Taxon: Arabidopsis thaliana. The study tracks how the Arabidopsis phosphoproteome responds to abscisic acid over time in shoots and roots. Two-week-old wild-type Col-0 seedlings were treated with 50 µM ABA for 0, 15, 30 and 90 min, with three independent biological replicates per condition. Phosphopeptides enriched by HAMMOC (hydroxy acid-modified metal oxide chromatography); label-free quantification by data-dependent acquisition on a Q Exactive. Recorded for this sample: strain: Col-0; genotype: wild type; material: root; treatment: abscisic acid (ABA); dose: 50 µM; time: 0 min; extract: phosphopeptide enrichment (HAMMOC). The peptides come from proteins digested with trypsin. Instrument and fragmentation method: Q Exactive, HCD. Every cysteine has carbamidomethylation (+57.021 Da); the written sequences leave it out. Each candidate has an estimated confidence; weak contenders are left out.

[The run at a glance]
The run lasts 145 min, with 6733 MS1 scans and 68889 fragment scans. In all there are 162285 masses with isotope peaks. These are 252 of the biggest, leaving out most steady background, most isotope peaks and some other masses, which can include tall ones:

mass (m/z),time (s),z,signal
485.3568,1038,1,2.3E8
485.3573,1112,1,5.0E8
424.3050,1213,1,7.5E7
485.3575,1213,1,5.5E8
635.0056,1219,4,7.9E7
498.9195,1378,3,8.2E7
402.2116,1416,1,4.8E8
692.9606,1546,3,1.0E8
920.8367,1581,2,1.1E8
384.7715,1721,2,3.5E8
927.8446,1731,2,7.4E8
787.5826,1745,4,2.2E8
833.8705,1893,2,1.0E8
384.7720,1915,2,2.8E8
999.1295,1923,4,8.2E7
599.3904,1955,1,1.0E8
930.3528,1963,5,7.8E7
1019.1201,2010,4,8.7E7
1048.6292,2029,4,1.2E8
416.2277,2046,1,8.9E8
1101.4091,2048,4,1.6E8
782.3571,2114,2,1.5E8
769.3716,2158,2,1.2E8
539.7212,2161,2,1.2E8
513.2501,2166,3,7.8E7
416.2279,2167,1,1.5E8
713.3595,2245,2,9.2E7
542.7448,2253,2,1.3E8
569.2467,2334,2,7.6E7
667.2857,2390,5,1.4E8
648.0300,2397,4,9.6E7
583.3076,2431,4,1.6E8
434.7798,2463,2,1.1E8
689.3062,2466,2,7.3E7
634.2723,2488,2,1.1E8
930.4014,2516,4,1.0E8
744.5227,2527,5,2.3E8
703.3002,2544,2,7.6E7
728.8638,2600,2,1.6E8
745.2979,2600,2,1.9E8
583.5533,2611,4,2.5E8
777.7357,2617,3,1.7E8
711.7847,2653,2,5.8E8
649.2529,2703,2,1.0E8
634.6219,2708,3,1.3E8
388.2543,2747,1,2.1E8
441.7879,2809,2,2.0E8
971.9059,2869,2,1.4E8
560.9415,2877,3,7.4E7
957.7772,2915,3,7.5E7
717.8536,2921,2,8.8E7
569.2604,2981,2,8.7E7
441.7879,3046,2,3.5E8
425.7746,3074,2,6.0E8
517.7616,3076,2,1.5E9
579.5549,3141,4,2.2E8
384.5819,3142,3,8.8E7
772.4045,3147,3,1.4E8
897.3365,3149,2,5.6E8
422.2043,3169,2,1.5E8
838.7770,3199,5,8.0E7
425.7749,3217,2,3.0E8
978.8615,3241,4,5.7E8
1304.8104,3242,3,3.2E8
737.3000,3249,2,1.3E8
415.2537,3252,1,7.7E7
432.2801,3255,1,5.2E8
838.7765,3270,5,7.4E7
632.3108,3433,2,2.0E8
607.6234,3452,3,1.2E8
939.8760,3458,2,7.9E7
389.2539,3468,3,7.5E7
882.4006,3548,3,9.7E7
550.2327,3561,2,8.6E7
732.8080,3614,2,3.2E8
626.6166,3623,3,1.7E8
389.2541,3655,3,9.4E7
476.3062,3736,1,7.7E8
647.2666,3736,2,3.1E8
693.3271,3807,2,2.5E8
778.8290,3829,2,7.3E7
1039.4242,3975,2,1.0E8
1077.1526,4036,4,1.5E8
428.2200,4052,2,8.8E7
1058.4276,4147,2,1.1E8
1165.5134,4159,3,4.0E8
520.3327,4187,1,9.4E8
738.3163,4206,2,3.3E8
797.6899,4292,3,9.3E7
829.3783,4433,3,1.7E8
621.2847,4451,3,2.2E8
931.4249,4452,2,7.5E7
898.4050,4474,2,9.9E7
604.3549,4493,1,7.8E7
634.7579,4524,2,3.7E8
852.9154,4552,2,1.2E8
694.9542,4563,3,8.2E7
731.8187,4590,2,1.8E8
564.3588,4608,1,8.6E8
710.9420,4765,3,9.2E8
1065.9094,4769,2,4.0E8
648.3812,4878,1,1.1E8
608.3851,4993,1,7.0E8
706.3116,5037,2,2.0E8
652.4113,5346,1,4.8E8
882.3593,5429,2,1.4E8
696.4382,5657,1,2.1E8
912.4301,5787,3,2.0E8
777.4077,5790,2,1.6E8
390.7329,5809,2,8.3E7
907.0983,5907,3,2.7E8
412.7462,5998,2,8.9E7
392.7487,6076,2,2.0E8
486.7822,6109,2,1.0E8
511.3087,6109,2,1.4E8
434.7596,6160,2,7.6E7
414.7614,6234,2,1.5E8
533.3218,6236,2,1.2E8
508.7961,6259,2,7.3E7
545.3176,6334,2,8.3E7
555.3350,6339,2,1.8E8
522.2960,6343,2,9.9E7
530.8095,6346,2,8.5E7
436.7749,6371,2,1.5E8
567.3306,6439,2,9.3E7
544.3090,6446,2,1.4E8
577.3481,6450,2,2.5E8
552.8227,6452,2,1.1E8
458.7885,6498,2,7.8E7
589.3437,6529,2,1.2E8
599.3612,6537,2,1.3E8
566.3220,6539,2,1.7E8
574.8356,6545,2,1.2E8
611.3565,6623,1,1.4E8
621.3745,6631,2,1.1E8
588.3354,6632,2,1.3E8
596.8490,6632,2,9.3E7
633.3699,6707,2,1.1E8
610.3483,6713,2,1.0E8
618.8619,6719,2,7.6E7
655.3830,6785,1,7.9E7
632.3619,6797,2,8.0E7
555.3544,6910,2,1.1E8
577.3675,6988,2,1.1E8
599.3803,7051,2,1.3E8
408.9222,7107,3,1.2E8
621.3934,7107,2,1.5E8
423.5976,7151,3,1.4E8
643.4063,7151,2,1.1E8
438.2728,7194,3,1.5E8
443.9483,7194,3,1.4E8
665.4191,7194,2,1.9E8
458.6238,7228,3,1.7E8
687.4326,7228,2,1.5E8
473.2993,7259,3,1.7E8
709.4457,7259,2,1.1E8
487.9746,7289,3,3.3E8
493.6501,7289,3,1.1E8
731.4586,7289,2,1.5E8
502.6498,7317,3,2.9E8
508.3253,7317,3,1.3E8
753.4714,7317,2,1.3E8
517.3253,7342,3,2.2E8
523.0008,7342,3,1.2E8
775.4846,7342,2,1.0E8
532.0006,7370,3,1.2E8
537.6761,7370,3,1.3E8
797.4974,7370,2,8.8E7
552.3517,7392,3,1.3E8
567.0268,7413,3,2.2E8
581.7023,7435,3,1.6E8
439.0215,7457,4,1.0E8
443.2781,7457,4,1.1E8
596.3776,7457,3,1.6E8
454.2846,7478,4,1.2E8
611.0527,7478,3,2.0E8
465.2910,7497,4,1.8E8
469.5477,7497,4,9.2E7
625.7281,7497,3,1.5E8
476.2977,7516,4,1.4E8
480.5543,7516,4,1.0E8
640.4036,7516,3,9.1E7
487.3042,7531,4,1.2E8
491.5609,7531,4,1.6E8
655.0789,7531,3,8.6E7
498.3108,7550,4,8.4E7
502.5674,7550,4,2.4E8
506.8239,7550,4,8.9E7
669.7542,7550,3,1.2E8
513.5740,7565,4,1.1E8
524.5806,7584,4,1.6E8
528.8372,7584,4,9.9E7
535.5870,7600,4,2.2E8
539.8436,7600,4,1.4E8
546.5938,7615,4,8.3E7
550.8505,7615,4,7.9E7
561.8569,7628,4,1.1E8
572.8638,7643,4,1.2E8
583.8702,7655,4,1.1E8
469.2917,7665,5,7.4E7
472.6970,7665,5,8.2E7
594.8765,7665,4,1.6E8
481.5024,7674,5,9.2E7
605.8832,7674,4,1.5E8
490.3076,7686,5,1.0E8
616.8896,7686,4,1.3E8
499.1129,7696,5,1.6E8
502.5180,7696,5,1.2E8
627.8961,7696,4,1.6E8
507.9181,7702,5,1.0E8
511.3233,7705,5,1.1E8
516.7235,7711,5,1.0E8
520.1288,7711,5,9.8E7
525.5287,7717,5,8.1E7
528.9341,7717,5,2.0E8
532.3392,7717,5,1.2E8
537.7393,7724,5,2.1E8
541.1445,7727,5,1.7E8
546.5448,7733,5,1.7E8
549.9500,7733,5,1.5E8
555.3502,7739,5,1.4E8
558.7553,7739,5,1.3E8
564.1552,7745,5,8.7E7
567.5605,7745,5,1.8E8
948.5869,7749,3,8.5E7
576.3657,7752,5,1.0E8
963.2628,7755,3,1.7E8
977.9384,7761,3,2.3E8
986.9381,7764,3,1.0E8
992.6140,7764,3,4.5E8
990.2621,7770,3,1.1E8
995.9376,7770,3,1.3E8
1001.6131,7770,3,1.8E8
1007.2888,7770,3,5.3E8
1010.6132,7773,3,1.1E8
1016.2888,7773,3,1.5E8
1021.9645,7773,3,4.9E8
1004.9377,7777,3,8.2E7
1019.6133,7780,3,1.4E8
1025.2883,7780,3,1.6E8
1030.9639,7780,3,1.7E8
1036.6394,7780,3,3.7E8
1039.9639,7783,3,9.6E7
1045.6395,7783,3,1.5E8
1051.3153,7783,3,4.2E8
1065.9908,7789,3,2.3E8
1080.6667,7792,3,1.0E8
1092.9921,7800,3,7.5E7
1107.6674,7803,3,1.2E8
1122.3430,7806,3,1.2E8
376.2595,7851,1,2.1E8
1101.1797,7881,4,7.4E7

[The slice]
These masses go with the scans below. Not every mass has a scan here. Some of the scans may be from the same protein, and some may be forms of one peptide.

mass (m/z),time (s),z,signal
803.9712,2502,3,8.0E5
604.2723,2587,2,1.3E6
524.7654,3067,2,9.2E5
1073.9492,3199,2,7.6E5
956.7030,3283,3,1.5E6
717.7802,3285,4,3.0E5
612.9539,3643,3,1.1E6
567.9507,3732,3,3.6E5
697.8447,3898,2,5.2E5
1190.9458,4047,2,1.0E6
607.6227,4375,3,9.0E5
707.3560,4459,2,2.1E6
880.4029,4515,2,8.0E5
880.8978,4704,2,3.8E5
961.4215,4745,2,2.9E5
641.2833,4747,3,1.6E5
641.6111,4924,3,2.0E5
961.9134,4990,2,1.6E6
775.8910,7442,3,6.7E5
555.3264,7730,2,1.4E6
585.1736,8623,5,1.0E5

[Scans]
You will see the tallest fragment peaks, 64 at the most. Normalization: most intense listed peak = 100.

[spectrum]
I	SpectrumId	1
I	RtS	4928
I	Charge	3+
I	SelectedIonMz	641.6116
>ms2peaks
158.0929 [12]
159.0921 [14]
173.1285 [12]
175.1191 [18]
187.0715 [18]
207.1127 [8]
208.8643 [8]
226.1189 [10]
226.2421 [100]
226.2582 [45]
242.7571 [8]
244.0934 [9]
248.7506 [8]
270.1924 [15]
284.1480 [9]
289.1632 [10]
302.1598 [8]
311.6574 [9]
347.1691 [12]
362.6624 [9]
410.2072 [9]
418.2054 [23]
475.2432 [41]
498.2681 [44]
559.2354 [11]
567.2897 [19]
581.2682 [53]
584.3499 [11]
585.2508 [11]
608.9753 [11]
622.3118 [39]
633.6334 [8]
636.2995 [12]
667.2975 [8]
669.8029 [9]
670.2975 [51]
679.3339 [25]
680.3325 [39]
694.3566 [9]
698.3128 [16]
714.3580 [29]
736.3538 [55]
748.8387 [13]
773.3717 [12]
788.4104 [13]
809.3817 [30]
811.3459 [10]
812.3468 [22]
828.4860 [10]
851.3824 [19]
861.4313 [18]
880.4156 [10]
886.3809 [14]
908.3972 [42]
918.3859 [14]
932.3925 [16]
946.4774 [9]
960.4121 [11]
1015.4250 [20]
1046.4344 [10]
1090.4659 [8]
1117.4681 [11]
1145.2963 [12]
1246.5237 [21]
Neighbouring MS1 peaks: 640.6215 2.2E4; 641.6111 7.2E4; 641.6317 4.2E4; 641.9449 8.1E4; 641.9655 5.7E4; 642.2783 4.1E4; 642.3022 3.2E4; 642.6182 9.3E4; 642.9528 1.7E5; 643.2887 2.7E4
Candidate: RLS(+79.97)FTGSGEGN(+0.98)GGFWNR, probability 90%
Fragment matches: 158.0929 y1-NH3, 159.0921 immonium W, 175.1191 y1, 244.0934 int. GEG, 270.1924 b2, 289.1632 y2, 311.6574 y4++, 362.6624 b6-H2O++, 475.2432 y3, 622.3118 y4, 667.2975 b5-H2O, 670.2975 y13++, 679.3339 y5, 736.3538 y6, 788.4104 b8-H3PO4, 811.3459 b7-H2O, 812.3468 b7-NH3, 851.3824 y7, 886.3809 b8, 908.3972 y8, 1015.4250 b9

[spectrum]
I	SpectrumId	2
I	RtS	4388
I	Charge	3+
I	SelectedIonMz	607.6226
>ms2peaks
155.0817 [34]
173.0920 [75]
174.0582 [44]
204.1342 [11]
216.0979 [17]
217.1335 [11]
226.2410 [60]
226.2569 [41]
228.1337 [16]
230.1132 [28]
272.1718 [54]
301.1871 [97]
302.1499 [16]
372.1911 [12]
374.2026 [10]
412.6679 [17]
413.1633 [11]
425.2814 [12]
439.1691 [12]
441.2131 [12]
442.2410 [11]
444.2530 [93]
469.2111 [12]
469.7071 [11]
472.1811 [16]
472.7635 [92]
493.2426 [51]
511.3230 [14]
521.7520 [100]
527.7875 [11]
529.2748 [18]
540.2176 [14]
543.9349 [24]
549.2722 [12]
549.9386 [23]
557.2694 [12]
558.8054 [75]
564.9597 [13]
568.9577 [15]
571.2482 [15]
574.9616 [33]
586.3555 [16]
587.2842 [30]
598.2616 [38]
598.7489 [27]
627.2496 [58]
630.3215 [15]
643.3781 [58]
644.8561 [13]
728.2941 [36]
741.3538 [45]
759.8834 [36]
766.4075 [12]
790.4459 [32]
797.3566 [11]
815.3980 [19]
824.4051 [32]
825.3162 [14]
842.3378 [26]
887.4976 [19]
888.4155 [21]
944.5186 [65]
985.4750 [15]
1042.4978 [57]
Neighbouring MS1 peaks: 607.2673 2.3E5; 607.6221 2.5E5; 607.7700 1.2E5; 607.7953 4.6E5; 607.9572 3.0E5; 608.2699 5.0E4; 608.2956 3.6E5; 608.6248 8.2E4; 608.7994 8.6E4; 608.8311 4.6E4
Candidate: (+42.01)-MEDDGKSS(+79.97)PKLPIPGK, probability 70%; alternatively (+42.01)-MEDDGKS(+79.97)SPKLPIPGK, probability 20%
The site of the modification is ambiguous.
Fragment matches, taking the likeliest candidate: 174.0582 b1, 204.1342 y2, 301.1871 y3, 425.2814 y8++, 511.3230 y5, 549.9386 y15+++, 574.9616 precursor-H3PO4+++, 644.8561 y12++, 759.8834 y14++, 815.3980 y15-H2O++, 824.4051 y15++

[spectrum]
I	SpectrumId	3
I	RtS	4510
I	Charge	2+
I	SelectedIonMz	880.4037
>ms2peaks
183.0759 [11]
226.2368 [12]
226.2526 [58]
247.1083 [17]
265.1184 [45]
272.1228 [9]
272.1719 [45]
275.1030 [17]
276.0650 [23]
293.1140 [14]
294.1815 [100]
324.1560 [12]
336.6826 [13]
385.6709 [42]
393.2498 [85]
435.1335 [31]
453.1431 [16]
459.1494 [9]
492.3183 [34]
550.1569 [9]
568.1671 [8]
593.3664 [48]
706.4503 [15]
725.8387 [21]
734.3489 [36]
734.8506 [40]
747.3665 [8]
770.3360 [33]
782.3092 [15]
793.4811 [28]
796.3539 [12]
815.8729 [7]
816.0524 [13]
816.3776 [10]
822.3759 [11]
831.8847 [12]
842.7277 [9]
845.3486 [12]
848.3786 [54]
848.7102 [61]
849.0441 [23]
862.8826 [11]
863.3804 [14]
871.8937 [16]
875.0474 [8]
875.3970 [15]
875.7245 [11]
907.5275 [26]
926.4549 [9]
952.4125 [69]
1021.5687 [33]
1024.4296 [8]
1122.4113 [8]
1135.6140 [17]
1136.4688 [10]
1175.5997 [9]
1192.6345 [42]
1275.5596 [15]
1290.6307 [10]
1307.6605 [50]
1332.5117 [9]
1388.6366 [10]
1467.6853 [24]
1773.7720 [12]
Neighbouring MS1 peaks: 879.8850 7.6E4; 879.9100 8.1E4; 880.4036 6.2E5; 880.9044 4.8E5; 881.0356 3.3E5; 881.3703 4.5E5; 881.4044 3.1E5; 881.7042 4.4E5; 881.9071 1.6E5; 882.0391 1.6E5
Candidate: EYCDGNNNSLTVVFK, probability 99%
Fragment matches: 265.1184 a2, 275.1030 b2-H2O, 276.0650 int. CD, 293.1140 b2, 294.1815 y2, 393.2498 y3, 435.1335 b3-H2O, 453.1431 b3, 492.3183 y4, 550.1569 b4-H2O, 568.1671 b4, 593.3664 y5, 706.4503 y6, 725.8387 y13-NH3++, 734.3489 y13++, 734.8506 y13++ isotope, 793.4811 y7, 815.8729 y14++, 816.3776 y14++ isotope, 871.8937 precursor-NH3++, 907.5275 y8, 1021.5687 y9, 1135.6140 y10, 1175.5997 y11-NH3, 1192.6345 y11, 1290.6307 y12-NH3, 1307.6605 y12, 1467.6853 y13

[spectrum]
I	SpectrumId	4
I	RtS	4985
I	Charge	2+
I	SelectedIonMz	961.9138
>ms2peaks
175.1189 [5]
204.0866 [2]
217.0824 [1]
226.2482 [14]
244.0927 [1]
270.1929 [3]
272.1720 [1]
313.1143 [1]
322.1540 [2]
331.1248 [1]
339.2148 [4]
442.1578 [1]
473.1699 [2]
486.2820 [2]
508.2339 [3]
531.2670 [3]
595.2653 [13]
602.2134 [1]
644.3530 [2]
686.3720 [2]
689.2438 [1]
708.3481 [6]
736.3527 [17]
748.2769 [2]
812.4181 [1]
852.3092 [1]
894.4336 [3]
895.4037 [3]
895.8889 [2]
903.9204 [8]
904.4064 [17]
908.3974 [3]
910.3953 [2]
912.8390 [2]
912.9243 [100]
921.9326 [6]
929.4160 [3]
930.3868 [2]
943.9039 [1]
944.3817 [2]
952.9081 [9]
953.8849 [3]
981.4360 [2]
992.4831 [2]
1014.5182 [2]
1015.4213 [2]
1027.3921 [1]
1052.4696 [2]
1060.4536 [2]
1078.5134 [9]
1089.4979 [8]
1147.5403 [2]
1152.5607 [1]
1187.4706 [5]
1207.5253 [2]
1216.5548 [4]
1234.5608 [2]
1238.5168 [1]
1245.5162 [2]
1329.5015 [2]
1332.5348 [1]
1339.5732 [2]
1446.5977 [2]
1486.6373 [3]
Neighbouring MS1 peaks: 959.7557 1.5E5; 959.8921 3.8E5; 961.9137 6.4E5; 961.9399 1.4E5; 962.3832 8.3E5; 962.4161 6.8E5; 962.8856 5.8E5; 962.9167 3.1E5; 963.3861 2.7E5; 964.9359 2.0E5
The same neutral mass as scan 1, in a different charge state. The peaks in common include scan 1's b2, b9, y1, y6 and y8.
Candidate: RLS(+79.97)FTGSGEGN(+0.98)GGFWNR, probability 90%
Fragment matches: 175.1189 y1, 244.0927 int. GEG, 270.1929 b2, 331.1248 int. GSGE, 339.2148 b3-H3PO4, 486.2820 b4-H3PO4, 644.3530 b6-H3PO4, 736.3527 y6, 908.3974 y8, 912.9243 precursor-H3PO4++, 952.9081 precursor-H2O++, 1015.4213 b9, 1089.4979 b11-H3PO4, 1187.4706 b11, 1238.5168 y12, 1339.5732 y13, 1486.6373 y14

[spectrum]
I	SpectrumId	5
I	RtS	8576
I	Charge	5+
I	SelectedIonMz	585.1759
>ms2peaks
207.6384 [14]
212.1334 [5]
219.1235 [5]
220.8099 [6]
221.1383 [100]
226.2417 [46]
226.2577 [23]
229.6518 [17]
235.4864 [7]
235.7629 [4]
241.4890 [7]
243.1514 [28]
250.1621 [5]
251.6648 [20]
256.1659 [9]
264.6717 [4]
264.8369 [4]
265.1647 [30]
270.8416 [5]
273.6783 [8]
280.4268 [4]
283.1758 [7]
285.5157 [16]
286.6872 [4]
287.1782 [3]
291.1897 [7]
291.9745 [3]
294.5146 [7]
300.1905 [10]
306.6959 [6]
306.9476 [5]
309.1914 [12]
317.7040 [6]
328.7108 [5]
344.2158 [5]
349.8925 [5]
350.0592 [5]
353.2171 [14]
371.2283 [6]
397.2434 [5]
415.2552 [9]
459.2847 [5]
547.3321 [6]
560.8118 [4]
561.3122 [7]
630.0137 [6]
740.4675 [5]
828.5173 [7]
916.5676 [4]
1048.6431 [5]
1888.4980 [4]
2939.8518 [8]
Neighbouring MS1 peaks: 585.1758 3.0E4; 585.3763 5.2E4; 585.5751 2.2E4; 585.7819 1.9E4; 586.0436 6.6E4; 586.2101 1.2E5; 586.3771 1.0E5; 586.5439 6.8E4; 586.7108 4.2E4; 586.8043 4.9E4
Candidate: unidentified

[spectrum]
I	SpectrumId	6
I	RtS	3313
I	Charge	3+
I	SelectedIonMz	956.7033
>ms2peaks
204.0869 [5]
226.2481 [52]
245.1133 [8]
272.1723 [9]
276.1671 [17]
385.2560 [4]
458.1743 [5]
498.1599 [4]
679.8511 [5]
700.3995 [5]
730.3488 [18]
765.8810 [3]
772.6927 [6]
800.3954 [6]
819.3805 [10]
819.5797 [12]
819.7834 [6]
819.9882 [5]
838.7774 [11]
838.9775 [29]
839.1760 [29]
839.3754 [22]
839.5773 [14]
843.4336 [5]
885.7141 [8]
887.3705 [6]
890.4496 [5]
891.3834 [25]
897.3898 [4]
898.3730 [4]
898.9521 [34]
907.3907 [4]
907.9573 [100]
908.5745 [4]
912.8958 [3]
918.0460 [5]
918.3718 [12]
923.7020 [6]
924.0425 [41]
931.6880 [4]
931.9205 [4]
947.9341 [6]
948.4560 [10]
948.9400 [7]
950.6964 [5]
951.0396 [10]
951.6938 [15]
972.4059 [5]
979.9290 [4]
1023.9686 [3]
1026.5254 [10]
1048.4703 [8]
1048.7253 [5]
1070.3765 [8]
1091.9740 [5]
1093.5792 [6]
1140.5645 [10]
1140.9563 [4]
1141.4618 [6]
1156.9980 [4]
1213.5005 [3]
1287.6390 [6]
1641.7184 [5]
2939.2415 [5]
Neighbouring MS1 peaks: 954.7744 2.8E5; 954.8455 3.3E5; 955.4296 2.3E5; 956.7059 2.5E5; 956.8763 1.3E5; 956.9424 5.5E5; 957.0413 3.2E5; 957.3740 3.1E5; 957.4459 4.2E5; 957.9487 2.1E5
Candidate: (+42.01)-MERNS(+79.97)S(+79.97)DDEEDHQHLIPQNDTR, probability 60%; alternatively something else, probability 40%
Fragment matches: 276.1671 y2, 679.8511 y11++, 730.3488 y6, 843.4336 y7, 924.0425 precursor-H3PO4+++, 950.6964 precursor-H2O+++, 1093.5792 y9

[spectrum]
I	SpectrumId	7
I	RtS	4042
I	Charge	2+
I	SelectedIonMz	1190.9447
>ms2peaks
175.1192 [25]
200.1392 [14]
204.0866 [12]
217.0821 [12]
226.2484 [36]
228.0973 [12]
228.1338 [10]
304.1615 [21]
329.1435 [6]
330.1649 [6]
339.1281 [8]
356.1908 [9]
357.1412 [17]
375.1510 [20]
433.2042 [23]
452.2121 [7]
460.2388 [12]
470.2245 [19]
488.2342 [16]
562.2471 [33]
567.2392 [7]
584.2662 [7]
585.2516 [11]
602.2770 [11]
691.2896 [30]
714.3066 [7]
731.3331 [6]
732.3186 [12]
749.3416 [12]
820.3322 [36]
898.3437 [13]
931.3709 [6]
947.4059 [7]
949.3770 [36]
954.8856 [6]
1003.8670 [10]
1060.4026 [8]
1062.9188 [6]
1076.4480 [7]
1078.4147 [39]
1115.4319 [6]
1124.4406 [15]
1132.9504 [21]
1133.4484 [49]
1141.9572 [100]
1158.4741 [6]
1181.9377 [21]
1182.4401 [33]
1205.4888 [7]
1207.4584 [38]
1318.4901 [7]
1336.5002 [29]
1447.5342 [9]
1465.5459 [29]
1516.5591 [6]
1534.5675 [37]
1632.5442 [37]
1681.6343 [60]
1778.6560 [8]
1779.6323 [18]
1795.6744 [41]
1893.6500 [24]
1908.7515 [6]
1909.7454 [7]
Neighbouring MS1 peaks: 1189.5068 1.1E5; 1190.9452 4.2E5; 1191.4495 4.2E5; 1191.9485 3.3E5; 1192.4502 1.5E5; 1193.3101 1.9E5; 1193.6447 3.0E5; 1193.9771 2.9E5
Candidate: GTSELNFS(+79.97)EEEEEEEEEER, probability 99%
Fragment matches: 175.1192 y1, 200.1392 int. LN-CO, 217.0821 int. SE, 228.0973 b3-H2O, 228.1338 int. LN, 304.1615 y2, 330.1649 int. SEL, 357.1412 b4-H2O, 375.1510 b4, 433.2042 y3, 460.2388 a5, 470.2245 b5-H2O, 488.2342 b5, 562.2471 y4, 584.2662 b6-H2O, 585.2516 b6-NH3, 602.2770 b6, 691.2896 y5, 731.3331 b7-H2O, 732.3186 b7-NH3, 749.3416 b7, 820.3322 y6, 931.3709 y7-H2O, 947.4059 b9-H3PO4, 949.3770 y7, 954.8856 y15-H3PO4++, 1003.8670 y15++, 1060.4026 y8-H2O, 1062.9188 y17-H3PO4++, 1076.4480 b10-H3PO4, 1078.4147 y8, 1141.9572 precursor-H3PO4++, 1181.9377 precursor-H2O++, 1182.4401 precursor-NH3++, 1205.4888 b11-H3PO4, 1207.4584 y9, 1318.4901 y10-H2O, 1336.5002 y10, 1447.5342 y11-H2O, 1465.5459 y11, 1534.5675 y12-H3PO4, 1632.5442 y12, 1681.6343 y13-H3PO4, 1795.6744 y14-H3PO4, 1893.6500 y14, 1908.7515 y15-H3PO4, 1909.7454 y15-H3PO4 isotope

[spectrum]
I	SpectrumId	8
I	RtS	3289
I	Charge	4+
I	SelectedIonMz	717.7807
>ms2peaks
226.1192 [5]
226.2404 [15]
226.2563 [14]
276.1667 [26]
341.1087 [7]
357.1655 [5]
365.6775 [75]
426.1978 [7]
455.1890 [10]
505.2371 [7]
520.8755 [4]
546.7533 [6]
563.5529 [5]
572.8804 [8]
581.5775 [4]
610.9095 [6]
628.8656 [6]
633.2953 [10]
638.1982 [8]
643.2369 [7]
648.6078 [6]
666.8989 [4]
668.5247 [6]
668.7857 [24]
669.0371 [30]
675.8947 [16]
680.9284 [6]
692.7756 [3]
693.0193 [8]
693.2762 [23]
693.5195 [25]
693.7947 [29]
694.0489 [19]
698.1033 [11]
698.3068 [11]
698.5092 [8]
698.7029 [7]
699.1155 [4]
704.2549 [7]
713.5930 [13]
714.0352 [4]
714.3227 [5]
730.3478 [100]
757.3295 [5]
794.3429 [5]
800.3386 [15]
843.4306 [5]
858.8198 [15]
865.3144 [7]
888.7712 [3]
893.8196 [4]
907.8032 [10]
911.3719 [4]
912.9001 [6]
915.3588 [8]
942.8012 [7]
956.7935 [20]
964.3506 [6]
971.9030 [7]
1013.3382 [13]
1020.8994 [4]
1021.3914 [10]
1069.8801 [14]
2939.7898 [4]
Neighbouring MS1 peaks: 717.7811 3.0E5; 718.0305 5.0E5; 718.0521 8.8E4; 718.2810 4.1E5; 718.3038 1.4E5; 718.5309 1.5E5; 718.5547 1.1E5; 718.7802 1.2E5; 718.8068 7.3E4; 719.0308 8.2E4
Candidate: (+42.01)-MERNS(+79.97)S(+79.97)DDEEDHQHLIPQNDTR, probability 90%
Fragment matches: 226.1192 int. PQ, 276.1667 y2, 357.1655 y6-NH3++, 365.6775 y6++, 455.1890 int. PQND, 505.2371 y4, 633.2953 y5, 638.1982 b14+++, 675.8947 b15+++, 713.5930 b16+++, 730.3478 y6, 843.4306 y7, 907.8032 b14-H3PO4++, 956.7935 b14++, 964.3506 b15-H3PO4++, 1013.3382 b15++, 1020.8994 b16-H3PO4++, 1069.8801 b16++

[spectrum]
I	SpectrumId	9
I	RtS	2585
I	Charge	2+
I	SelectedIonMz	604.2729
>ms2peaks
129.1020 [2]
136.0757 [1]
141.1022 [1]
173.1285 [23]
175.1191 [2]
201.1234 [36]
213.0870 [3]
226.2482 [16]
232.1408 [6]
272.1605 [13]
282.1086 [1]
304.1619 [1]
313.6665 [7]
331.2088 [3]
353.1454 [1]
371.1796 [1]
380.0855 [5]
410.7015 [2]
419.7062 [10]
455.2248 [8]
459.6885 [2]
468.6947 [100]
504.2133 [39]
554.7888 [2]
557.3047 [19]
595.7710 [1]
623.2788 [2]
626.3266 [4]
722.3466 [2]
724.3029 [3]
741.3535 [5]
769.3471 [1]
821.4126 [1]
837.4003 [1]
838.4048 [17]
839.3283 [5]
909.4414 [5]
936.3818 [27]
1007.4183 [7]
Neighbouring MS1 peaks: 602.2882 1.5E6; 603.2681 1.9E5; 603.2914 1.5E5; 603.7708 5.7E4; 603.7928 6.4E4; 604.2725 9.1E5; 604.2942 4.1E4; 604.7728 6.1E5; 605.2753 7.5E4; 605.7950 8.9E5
Candidate: SLAPDS(+79.97)PEVGR, probability 99%
Fragment matches: 173.1285 a2, 175.1191 y1, 201.1234 b2, 213.0870 int. PD, 232.1408 y2, 272.1605 b3, 313.6665 y6-H3PO4++, 331.2088 y3, 371.1796 y7-H3PO4++, 380.0855 int. PDS(+79.97), 419.7062 y8-H3PO4++, 455.2248 y9-H3PO4++, 459.6885 y8-H2O++, 468.6947 y8++, 504.2133 y9++, 557.3047 y5, 626.3266 y6-H3PO4, 724.3029 y6, 741.3535 y7-H3PO4, 838.4048 y8-H3PO4, 839.3283 y7, 909.4414 y9-H3PO4, 936.3818 y8, 1007.4183 y9

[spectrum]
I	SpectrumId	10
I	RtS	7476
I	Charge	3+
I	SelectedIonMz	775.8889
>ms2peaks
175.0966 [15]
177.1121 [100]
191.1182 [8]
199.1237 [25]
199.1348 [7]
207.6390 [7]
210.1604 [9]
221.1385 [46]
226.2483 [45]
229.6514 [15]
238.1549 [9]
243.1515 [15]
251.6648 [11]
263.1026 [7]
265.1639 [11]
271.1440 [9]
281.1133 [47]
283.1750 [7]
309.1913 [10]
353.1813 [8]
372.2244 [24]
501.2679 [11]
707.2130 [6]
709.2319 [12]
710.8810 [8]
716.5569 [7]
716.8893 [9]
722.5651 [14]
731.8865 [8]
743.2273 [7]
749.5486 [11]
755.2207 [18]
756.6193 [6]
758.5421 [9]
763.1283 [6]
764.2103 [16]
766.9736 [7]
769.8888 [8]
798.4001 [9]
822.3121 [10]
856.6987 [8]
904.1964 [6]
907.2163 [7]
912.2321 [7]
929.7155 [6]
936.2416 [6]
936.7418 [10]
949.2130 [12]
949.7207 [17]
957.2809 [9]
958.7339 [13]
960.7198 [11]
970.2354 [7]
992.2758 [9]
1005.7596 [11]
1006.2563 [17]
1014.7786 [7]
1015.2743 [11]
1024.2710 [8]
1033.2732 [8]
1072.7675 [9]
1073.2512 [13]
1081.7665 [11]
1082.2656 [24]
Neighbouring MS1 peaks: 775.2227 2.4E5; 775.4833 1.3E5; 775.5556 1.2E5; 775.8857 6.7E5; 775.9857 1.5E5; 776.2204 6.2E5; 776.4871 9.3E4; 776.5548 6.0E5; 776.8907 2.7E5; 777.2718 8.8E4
Candidate: unidentified

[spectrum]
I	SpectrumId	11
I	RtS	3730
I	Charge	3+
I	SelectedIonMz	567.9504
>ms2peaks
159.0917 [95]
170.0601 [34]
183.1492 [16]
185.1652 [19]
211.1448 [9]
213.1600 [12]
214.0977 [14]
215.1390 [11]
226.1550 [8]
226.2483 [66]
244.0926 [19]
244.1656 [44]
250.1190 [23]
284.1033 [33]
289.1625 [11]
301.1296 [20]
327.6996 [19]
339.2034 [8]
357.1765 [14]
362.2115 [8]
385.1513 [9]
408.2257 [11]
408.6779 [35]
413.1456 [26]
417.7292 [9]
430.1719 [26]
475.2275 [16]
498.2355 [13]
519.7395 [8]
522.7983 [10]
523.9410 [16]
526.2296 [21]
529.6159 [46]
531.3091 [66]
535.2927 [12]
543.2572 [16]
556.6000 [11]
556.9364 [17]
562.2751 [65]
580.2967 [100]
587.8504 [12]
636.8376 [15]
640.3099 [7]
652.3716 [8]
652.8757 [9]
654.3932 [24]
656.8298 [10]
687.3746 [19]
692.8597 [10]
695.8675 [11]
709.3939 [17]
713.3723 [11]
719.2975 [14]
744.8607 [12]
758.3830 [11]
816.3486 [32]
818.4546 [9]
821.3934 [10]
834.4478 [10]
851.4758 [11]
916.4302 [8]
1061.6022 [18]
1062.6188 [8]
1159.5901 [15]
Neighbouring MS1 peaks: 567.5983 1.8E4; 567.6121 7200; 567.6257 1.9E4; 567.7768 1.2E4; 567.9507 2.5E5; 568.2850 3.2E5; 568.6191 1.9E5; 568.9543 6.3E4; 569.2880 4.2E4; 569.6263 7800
Candidate: WNEIPIQS(+79.97)PNAKPK, probability 99%
Fragment matches: 159.0917 immonium W, 183.1492 int. IP-CO, 211.1448 int. IP, 226.1550 y2-H2O, 244.0926 int. NE, 244.1656 y2, 284.1033 b2-NH3, 301.1296 b2, 327.6996 y6++, 339.2034 int. PIQ, 357.1765 int. NEI, 362.2115 y7-H3PO4++, 413.1456 b3-NH3, 430.1719 b3, 475.2275 y8++, 526.2296 b4-NH3, 531.3091 y10-H3PO4++, 535.2927 precursor-H3PO4+++, 543.2572 b4, 562.2751 precursor-NH3+++, 580.2967 y10++, 587.8504 y11-H3PO4++, 636.8376 y11++, 640.3099 b5, 652.3716 y12-H3PO4++, 652.8757 y12-H3PO4++ isotope, 654.3932 y6, 709.3939 y13-H3PO4++, 758.3830 y13++, 821.3934 y7, 851.4758 y8-H3PO4, 1061.6022 y10-H3PO4, 1159.5901 y10

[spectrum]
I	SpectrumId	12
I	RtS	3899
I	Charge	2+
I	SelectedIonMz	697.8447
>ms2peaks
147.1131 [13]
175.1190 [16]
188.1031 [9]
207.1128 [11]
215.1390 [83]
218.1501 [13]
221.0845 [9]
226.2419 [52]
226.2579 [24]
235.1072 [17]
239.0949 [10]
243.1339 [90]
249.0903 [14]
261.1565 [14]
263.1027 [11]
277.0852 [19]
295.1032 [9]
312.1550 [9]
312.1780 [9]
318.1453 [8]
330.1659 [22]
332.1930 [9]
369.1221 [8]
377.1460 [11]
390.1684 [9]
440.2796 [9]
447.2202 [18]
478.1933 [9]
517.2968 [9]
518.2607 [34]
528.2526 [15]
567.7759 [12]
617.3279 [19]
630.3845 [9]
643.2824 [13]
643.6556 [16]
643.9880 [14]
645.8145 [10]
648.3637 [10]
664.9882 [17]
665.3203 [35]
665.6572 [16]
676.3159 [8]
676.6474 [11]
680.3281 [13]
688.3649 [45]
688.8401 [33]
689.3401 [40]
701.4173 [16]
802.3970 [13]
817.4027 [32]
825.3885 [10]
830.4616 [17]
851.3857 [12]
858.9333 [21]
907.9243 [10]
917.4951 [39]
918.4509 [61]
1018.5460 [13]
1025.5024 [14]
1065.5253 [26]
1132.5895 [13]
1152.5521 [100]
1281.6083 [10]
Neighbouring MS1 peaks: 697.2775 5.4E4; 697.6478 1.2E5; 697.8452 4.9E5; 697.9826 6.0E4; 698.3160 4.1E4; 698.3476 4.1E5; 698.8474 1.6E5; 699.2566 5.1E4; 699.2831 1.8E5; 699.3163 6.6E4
Candidate: LESFTEAVADANK, probability 99%
Fragment matches: 147.1131 y1, 207.1128 int. SF-CO, 215.1390 a2, 235.1072 int. SF, 243.1339 b2, 261.1565 y2, 312.1550 b3-H2O, 330.1659 b3, 332.1930 y3, 447.2202 y4, 518.2607 y5, 567.7759 y11-H2O++, 617.3279 y6, 688.3649 y7, 688.8401 precursor-H2O++, 689.3401 precursor-NH3++, 817.4027 y8, 918.4509 y9, 1065.5253 y10, 1152.5521 y11, 1281.6083 y12

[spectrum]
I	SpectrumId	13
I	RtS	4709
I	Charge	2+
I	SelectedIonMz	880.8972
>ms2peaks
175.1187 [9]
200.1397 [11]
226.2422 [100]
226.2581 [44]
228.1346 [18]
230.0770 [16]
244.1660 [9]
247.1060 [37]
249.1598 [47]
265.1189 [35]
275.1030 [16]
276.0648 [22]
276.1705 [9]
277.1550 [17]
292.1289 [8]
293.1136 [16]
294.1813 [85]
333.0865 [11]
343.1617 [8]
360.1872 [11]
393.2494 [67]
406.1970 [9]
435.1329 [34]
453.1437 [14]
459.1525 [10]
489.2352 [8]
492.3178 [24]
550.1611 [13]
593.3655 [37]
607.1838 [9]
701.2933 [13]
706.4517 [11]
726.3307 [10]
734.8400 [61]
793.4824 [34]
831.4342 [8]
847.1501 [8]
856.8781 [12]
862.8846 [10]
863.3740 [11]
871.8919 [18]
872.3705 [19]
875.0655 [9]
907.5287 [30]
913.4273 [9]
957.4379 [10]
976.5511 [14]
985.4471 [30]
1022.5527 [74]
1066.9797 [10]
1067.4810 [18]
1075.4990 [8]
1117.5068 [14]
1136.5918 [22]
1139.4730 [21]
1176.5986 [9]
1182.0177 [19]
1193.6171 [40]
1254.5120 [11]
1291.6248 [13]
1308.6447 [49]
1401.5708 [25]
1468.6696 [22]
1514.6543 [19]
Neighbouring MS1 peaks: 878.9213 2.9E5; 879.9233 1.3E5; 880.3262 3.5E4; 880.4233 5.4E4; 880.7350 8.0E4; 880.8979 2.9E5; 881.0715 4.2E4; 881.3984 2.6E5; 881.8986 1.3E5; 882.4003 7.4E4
Compared with scan 3, this peptide measures about 0.99 Da heavier. Recurring here: scan 3's b3, y2, y3, y4, y5, y6, y7 and y8. Shifted by that mass: scan 3's y9 to 1022.5527, y10 to 1136.5918, y11 to 1193.6171, y12 to 1308.6447, y13 to 1468.6696.
Candidate: EYCDGNN(+0.98)NSLTVVFK, probability 95%
Fragment matches: 230.0770 int. NN(+0.98), 265.1189 a2, 275.1030 b2-H2O, 276.0648 int. CD, 276.1705 y2-H2O, 277.1550 y2-NH3, 293.1136 b2, 294.1813 y2, 333.0865 int. CDG, 393.2494 y3, 435.1329 b3-H2O, 453.1437 b3, 492.3178 y4, 550.1611 b4-H2O, 593.3655 y5, 607.1838 b5-H2O, 706.4517 y6, 726.3307 y13-NH3++, 734.8400 y13++, 793.4824 y7, 871.8919 precursor-H2O++, 907.5287 y8, 1022.5527 y9, 1136.5918 y10, 1176.5986 y11-NH3, 1193.6171 y11, 1291.6248 y12-NH3, 1308.6447 y12, 1468.6696 y13

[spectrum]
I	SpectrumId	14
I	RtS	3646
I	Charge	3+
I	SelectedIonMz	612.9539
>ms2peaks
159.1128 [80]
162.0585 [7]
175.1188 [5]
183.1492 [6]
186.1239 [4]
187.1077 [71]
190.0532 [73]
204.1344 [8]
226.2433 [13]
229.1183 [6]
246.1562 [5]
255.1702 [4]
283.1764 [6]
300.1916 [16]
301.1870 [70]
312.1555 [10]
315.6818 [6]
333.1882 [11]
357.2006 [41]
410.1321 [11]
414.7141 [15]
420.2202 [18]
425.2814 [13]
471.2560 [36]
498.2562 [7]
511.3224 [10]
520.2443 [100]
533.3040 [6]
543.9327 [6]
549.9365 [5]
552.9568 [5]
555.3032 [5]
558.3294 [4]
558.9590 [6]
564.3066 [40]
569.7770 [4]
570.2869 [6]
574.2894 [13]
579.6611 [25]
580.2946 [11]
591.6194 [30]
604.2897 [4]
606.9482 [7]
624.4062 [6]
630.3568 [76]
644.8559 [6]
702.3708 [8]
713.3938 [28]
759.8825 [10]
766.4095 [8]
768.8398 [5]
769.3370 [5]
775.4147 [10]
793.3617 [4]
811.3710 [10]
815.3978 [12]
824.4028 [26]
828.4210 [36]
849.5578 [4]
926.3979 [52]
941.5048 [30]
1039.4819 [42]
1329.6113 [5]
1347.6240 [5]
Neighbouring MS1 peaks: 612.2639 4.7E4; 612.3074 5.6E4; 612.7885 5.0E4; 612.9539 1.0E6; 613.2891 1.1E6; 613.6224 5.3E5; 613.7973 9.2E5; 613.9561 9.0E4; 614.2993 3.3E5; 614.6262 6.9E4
Candidate: (+42.01)-M(+15.99)EDDGKSS(+79.97)PKLPIPGK, probability 75%; alternatively (+42.01)-M(+15.99)EDDGKS(+79.97)SPKLPIPGK, probability 25%
The site of the modification is ambiguous.
Fragment matches, taking the likeliest candidate: 162.0585 a1, 186.1239 y2-H2O, 187.1077 y2-NH3, 190.0532 b1, 204.1344 y2, 283.1764 y3-H2O, 301.1870 y3, 425.2814 y8++, 511.3224 y5, 549.9365 y15+++, 580.2946 precursor-H3PO4+++, 591.6194 precursor-CH4SO+++, 606.9482 precursor-H2O+++, 624.4062 y6, 644.8559 y12++, 702.3708 y13++, 759.8825 y14++, 768.8398 b13++, 769.3370 b13++ isotope, 775.4147 y15-H3PO4++, 815.3978 y15-H2O++, 824.4028 y15++, 849.5578 y8

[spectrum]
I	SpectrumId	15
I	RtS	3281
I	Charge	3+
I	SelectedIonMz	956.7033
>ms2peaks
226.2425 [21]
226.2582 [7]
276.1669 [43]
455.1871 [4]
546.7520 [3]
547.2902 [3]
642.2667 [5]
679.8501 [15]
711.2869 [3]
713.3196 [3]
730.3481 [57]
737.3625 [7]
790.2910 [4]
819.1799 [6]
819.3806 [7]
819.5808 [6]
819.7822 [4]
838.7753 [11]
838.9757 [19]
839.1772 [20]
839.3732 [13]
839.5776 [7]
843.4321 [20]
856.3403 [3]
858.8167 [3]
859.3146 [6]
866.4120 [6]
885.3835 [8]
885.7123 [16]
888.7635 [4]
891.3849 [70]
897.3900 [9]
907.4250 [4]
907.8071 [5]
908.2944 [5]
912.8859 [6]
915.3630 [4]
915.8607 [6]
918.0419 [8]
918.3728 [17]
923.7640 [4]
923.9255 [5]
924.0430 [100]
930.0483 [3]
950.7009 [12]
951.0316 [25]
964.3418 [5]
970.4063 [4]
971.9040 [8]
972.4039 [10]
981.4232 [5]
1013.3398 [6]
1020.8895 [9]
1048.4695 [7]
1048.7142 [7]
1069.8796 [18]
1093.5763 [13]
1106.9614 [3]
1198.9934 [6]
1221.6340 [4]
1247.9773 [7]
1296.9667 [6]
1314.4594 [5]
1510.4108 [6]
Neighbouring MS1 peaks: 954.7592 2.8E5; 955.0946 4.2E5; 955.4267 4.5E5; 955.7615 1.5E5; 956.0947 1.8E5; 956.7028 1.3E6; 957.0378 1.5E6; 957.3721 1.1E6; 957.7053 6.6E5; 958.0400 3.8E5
Same neutral mass as scan 8, in a different charge state and at about the same time. Shared peaks include that scan's b15++, b16++, y2, y6 and y7.
Candidate: (+42.01)-MERNS(+79.97)S(+79.97)DDEEDHQHLIPQNDTR, probability 99%
Fragment matches: 276.1669 y2, 455.1871 int. PQND, 547.2902 y9++, 642.2667 b5-H3PO4, 679.8501 y11++, 713.3196 y6-NH3, 730.3481 y6, 737.3625 y12++, 843.4321 y7, 866.4120 y14++, 907.8071 b14-H3PO4++, 923.9255 y15++, 924.0430 precursor-H3PO4+++, 950.7009 precursor-H2O+++, 951.0316 precursor-NH3+++, 964.3418 b15-H3PO4++, 1013.3398 b15++, 1020.8895 b16-H3PO4++, 1069.8796 b16++, 1093.5763 y9, 1221.6340 y10, 1247.9773 b20-H3PO4++, 1296.9667 b20++, 1510.4108 b11

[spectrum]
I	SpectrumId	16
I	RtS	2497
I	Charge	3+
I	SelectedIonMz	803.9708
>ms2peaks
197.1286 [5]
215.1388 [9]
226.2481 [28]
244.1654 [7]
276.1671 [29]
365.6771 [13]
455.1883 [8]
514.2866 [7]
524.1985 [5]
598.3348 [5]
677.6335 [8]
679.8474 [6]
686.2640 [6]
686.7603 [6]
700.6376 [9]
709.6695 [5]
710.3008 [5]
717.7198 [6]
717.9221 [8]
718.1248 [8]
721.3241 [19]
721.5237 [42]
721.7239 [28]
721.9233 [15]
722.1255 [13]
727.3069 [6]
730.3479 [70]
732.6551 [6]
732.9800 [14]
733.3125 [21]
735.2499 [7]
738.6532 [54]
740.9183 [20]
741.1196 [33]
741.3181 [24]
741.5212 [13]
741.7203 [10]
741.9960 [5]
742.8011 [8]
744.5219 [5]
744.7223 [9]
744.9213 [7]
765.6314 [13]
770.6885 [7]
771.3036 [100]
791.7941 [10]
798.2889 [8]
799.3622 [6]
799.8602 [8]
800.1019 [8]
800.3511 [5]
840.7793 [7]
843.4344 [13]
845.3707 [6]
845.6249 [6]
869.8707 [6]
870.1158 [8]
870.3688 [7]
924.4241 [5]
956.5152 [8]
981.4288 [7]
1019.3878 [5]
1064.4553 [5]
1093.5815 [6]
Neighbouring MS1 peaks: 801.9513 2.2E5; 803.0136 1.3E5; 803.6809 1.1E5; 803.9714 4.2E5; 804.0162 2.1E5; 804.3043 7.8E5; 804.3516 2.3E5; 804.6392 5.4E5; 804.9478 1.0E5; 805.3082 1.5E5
Relative to scan 15, this peptide measures about 458.20 Da lighter. Recurring here: scan 15's y2, y6, y7, y9 and y11++. Shifted by that mass, divided by the ion's charge: scan 15's b16++ to 840.7793 (b13++ here).
Candidate: NS(+79.97)S(+79.97)DDEEDHQHLIPQNDTR, probability 90%
Fragment matches: 276.1671 y2, 365.6771 y6++, 455.1883 int. PQND, 679.8474 y11++, 730.3479 y6, 735.2499 b12-H3PO4++, 771.3036 precursor-H3PO4+++, 791.7941 b13-H3PO4++, 798.2889 precursor-NH3+++, 840.7793 b13++, 843.4344 y7, 956.5152 y8, 981.4288 y16++, 1093.5815 y9

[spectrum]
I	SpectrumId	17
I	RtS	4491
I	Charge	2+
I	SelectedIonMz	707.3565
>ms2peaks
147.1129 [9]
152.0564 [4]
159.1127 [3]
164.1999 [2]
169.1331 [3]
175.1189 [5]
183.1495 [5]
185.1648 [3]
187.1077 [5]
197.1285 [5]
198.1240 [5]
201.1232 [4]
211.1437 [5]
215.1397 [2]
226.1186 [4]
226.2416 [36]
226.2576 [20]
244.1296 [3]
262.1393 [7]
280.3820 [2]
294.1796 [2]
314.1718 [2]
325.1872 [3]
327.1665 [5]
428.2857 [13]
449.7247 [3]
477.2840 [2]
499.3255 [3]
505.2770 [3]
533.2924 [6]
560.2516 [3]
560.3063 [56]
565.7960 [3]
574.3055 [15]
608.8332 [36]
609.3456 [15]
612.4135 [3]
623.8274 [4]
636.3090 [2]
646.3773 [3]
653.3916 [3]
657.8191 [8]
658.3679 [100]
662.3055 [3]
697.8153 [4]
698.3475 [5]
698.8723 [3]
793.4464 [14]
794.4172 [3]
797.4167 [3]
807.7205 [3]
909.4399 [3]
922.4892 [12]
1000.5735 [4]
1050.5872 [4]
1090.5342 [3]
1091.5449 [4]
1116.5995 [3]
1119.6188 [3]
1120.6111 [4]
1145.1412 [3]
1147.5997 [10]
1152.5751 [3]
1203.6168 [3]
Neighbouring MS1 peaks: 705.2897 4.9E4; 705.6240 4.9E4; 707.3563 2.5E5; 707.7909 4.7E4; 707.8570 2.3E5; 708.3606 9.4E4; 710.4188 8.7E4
Candidate: VPS(+79.97)KEFLSALDK, probability 99%
Fragment matches: 147.1129 y1, 169.1331 a2, 197.1285 b2, 201.1232 int. LS, 244.1296 y2-H2O, 262.1393 y2, 533.2924 y5, 560.3063 y10-H3PO4++, 608.8332 y11-H3PO4++, 646.3773 y6, 657.8191 y11++, 658.3679 precursor-H3PO4++, 698.3475 precursor-H2O++, 793.4464 y7, 922.4892 y8, 1050.5872 y9, 1152.5751 b10

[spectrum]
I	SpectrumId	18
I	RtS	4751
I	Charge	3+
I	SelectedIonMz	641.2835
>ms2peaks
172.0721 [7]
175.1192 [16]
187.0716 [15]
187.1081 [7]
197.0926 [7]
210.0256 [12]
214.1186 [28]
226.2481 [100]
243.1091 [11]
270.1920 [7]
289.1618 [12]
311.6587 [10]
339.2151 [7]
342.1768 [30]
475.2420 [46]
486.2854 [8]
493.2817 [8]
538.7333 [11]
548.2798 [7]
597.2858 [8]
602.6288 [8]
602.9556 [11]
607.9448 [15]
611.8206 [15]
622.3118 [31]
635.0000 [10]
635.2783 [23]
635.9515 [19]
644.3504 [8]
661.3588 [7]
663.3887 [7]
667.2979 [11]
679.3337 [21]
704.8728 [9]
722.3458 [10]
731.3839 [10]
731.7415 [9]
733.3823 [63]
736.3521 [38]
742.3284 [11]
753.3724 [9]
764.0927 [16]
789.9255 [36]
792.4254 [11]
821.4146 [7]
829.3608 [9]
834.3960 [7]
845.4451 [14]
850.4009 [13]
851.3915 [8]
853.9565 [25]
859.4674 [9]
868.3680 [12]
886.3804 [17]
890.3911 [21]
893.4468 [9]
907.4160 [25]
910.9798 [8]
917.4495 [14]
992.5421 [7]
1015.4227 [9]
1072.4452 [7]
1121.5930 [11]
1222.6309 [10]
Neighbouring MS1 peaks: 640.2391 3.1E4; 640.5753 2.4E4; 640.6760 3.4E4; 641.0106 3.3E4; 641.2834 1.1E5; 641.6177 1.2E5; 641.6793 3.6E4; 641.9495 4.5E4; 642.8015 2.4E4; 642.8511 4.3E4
Compared with scan 1, the neutral mass is about 0.98 Da lighter. Shared peaks include that scan's b9, y1, y2, y3, y4, y4++, y5 and y6. Moved by the same mass: scan 1's y7 to 850.4009, y8 to 907.4160.
Candidate: RLS(+79.97)FTGSGEGNGGFWNR, probability 98%
Fragment matches: 175.1192 y1, 270.1920 b2, 289.1618 y2, 311.6587 y4++, 339.2151 b3-H3PO4, 475.2420 y3, 486.2854 b4-H3PO4, 538.7333 y10-NH3++, 622.3118 y4, 635.2783 precursor-H2O+++, 644.3504 b6-H3PO4, 667.2979 b5-H2O, 679.3337 y5, 731.3839 b7-H3PO4, 736.3521 y6, 742.3284 b6, 829.3608 b7, 850.4009 y7, 868.3680 b8-H2O, 886.3804 b8, 890.3911 y8-NH3, 907.4160 y8, 917.4495 b9-H3PO4, 1015.4227 b9, 1072.4452 b10

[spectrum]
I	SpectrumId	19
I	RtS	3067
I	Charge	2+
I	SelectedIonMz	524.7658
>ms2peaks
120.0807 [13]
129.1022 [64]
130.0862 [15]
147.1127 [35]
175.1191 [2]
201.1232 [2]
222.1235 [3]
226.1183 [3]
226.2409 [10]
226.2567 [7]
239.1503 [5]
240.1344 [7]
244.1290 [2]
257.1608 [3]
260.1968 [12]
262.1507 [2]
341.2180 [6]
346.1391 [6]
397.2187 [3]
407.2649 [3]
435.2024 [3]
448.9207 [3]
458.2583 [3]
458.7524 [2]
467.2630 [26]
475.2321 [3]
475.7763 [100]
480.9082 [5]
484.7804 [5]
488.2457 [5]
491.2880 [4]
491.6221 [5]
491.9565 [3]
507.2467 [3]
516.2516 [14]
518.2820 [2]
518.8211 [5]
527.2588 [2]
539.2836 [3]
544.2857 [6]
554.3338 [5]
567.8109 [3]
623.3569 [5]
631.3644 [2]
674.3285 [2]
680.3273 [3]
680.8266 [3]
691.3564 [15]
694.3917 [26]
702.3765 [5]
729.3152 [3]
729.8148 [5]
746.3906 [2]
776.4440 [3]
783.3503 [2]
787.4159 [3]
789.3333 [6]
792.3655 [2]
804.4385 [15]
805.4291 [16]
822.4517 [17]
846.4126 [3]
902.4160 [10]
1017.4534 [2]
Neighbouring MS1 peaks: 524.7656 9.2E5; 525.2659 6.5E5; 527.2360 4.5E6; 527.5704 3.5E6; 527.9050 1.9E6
Candidate: KQAS(+79.97)FFIK, probability 99%
Fragment matches: 120.0807 immonium F, 129.1022 y1-H2O, 130.0862 y1-NH3, 147.1127 y1, 239.1503 b2-H2O, 240.1344 b2-NH3, 257.1608 b2, 260.1968 y2, 397.2187 b4-H3PO4, 407.2649 y3, 475.7763 precursor-H3PO4++, 516.2516 precursor-NH3++, 544.2857 b5-H3PO4, 554.3338 y4, 623.3569 y5-H3PO4, 691.3564 b6-H3PO4, 694.3917 y6-H3PO4, 789.3333 b6, 792.3655 y6, 804.4385 b7-H3PO4, 822.4517 y7-H3PO4, 902.4160 b7

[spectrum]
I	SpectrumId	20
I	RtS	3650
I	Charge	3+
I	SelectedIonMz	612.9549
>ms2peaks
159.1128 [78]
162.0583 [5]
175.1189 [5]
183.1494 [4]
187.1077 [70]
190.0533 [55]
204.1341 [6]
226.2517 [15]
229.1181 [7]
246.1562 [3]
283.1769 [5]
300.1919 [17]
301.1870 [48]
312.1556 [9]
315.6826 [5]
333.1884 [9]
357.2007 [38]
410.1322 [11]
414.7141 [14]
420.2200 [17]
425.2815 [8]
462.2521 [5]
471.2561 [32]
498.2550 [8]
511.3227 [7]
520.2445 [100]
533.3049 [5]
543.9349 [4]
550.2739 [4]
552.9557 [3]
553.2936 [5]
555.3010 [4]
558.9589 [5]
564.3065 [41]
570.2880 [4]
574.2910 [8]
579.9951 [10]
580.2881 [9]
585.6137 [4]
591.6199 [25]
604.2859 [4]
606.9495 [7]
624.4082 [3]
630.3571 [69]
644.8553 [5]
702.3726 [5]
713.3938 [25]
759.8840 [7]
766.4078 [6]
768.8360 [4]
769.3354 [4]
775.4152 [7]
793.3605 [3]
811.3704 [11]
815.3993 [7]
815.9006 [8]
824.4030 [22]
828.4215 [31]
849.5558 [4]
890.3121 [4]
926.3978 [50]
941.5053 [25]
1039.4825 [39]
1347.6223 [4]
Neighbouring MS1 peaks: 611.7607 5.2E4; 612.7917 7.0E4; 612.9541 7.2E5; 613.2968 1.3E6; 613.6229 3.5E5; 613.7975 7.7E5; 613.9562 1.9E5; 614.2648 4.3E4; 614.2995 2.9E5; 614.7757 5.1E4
Candidate: (+42.01)-M(+15.99)EDDGKSS(+79.97)PKLPIPGK, probability 70%; alternatively (+42.01)-M(+15.99)EDDGKS(+79.97)SPKLPIPGK, probability 30%
The site of the modification is ambiguous.
Fragment matches, taking the likeliest candidate: 162.0583 a1, 187.1077 y2-NH3, 190.0533 b1, 204.1341 y2, 283.1769 y3-H2O, 301.1870 y3, 425.2815 y8++, 511.3227 y5, 591.6199 precursor-CH4SO+++, 606.9495 precursor-H2O+++, 624.4082 y6, 644.8553 y12++, 702.3726 y13++, 759.8840 y14++, 768.8360 b13++, 769.3354 b13++ isotope, 775.4152 y15-H3PO4++, 815.3993 y15-H2O++, 815.9006 y15-H2O++ isotope, 824.4030 y15++, 849.5558 y8, 890.3121 b8-H3PO4

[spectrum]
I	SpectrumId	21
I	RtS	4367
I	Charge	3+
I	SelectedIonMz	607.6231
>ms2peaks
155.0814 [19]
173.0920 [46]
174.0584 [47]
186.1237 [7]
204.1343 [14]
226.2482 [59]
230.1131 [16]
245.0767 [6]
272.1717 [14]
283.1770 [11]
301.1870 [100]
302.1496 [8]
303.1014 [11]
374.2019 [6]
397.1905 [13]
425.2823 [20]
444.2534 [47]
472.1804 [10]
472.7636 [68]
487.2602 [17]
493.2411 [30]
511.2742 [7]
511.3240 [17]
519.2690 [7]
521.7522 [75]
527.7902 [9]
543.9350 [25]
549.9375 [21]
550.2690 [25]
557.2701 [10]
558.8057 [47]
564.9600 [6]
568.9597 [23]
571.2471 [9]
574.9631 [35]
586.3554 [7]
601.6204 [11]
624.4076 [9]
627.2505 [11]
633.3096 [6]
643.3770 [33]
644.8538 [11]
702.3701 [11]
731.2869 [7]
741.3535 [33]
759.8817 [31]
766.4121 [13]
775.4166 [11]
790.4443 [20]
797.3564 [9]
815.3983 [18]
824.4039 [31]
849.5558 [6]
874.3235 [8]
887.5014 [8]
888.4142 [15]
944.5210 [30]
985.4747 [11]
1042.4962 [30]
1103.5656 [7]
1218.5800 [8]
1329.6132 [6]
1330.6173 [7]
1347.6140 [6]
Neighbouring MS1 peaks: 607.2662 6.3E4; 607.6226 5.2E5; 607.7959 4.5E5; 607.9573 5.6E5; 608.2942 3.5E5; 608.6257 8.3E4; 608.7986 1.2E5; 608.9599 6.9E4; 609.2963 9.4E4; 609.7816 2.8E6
Candidate: (+42.01)-MEDDGKSS(+79.97)PKLPIPGK, probability 65%; alternatively (+42.01)-MEDDGKS(+79.97)SPKLPIPGK, probability 30%
The site of the modification is ambiguous.
Fragment matches, taking the likeliest candidate: 174.0584 b1, 186.1237 y2-H2O, 204.1343 y2, 283.1770 y3-H2O, 301.1870 y3, 303.1014 b2, 425.2823 y8++, 511.3240 y5, 549.9375 y15+++, 550.2690 y15+++ isotope, 574.9631 precursor-H3PO4+++, 601.6204 precursor-H2O+++, 624.4076 y6, 644.8538 y12++, 702.3701 y13++, 759.8817 y14++, 775.4166 y15-H3PO4++, 815.3983 y15-H2O++, 824.4039 y15++, 849.5558 y8, 874.3235 b8-H3PO4

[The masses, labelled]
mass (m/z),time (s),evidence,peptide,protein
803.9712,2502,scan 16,NS(+79.97)S(+79.97)DDEEDHQHLIPQNDTR,OFUT36
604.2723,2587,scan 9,SLAPDS(+79.97)PEVGR,ATM
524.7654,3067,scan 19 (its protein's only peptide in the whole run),KQAS(+79.97)FFIK,ENTH/VHS family protein (Q9FRR8) (rests on one peptide)
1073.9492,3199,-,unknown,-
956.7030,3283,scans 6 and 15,(+42.01)-MERNS(+79.97)S(+79.97)DDEEDHQHLIPQNDTR,OFUT36
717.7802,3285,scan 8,(+42.01)-MERNS(+79.97)S(+79.97)DDEEDHQHLIPQNDTR,OFUT36
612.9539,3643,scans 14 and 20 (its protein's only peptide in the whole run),(+42.01)-M(+15.99)EDDGKSS(+79.97)PKLPIPGK (site uncertain),At4g13780 (rests on one peptide)
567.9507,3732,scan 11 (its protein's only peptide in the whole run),WNEIPIQS(+79.97)PNAKPK,hypothetical protein (A0A654GCZ3) (rests on one peptide)
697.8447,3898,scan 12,LESFTEAVADANK,SGT1A
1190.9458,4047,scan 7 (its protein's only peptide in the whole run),GTSELNFS(+79.97)EEEEEEEEEER,Uncharacterized protein (A0A5S9WQF8) (rests on one peptide)
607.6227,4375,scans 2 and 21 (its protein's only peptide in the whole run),(+42.01)-MEDDGKSS(+79.97)PKLPIPGK (site uncertain),At4g13780 (rests on one peptide)
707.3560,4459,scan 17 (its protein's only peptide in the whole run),VPS(+79.97)KEFLSALDK,At1g79820 (rests on one peptide)
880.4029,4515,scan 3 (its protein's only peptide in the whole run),EYCDGNNNSLTVVFK,ECR (rests on one peptide)
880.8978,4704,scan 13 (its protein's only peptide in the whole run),EYCDGNN(+0.98)NSLTVVFK,ECR (rests on one peptide)
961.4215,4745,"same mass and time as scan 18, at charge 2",RLS(+79.97)FTGSGEGNGGFWNR,NTR2
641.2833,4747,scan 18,RLS(+79.97)FTGSGEGNGGFWNR,NTR2
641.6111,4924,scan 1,RLS(+79.97)FTGSGEGN(+0.98)GGFWNR,NTR2
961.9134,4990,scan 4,RLS(+79.97)FTGSGEGN(+0.98)GGFWNR,NTR2
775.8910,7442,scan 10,unknown,-
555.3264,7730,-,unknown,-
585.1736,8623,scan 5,unknown,-

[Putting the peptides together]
- Scans 8, 15 and 16: 2 peptides of O-fucosyltransferase 36 (OFUT36, Q9FK30). These scans cover residues 1-22 of its 566 residues. Scan 6 may belong here too.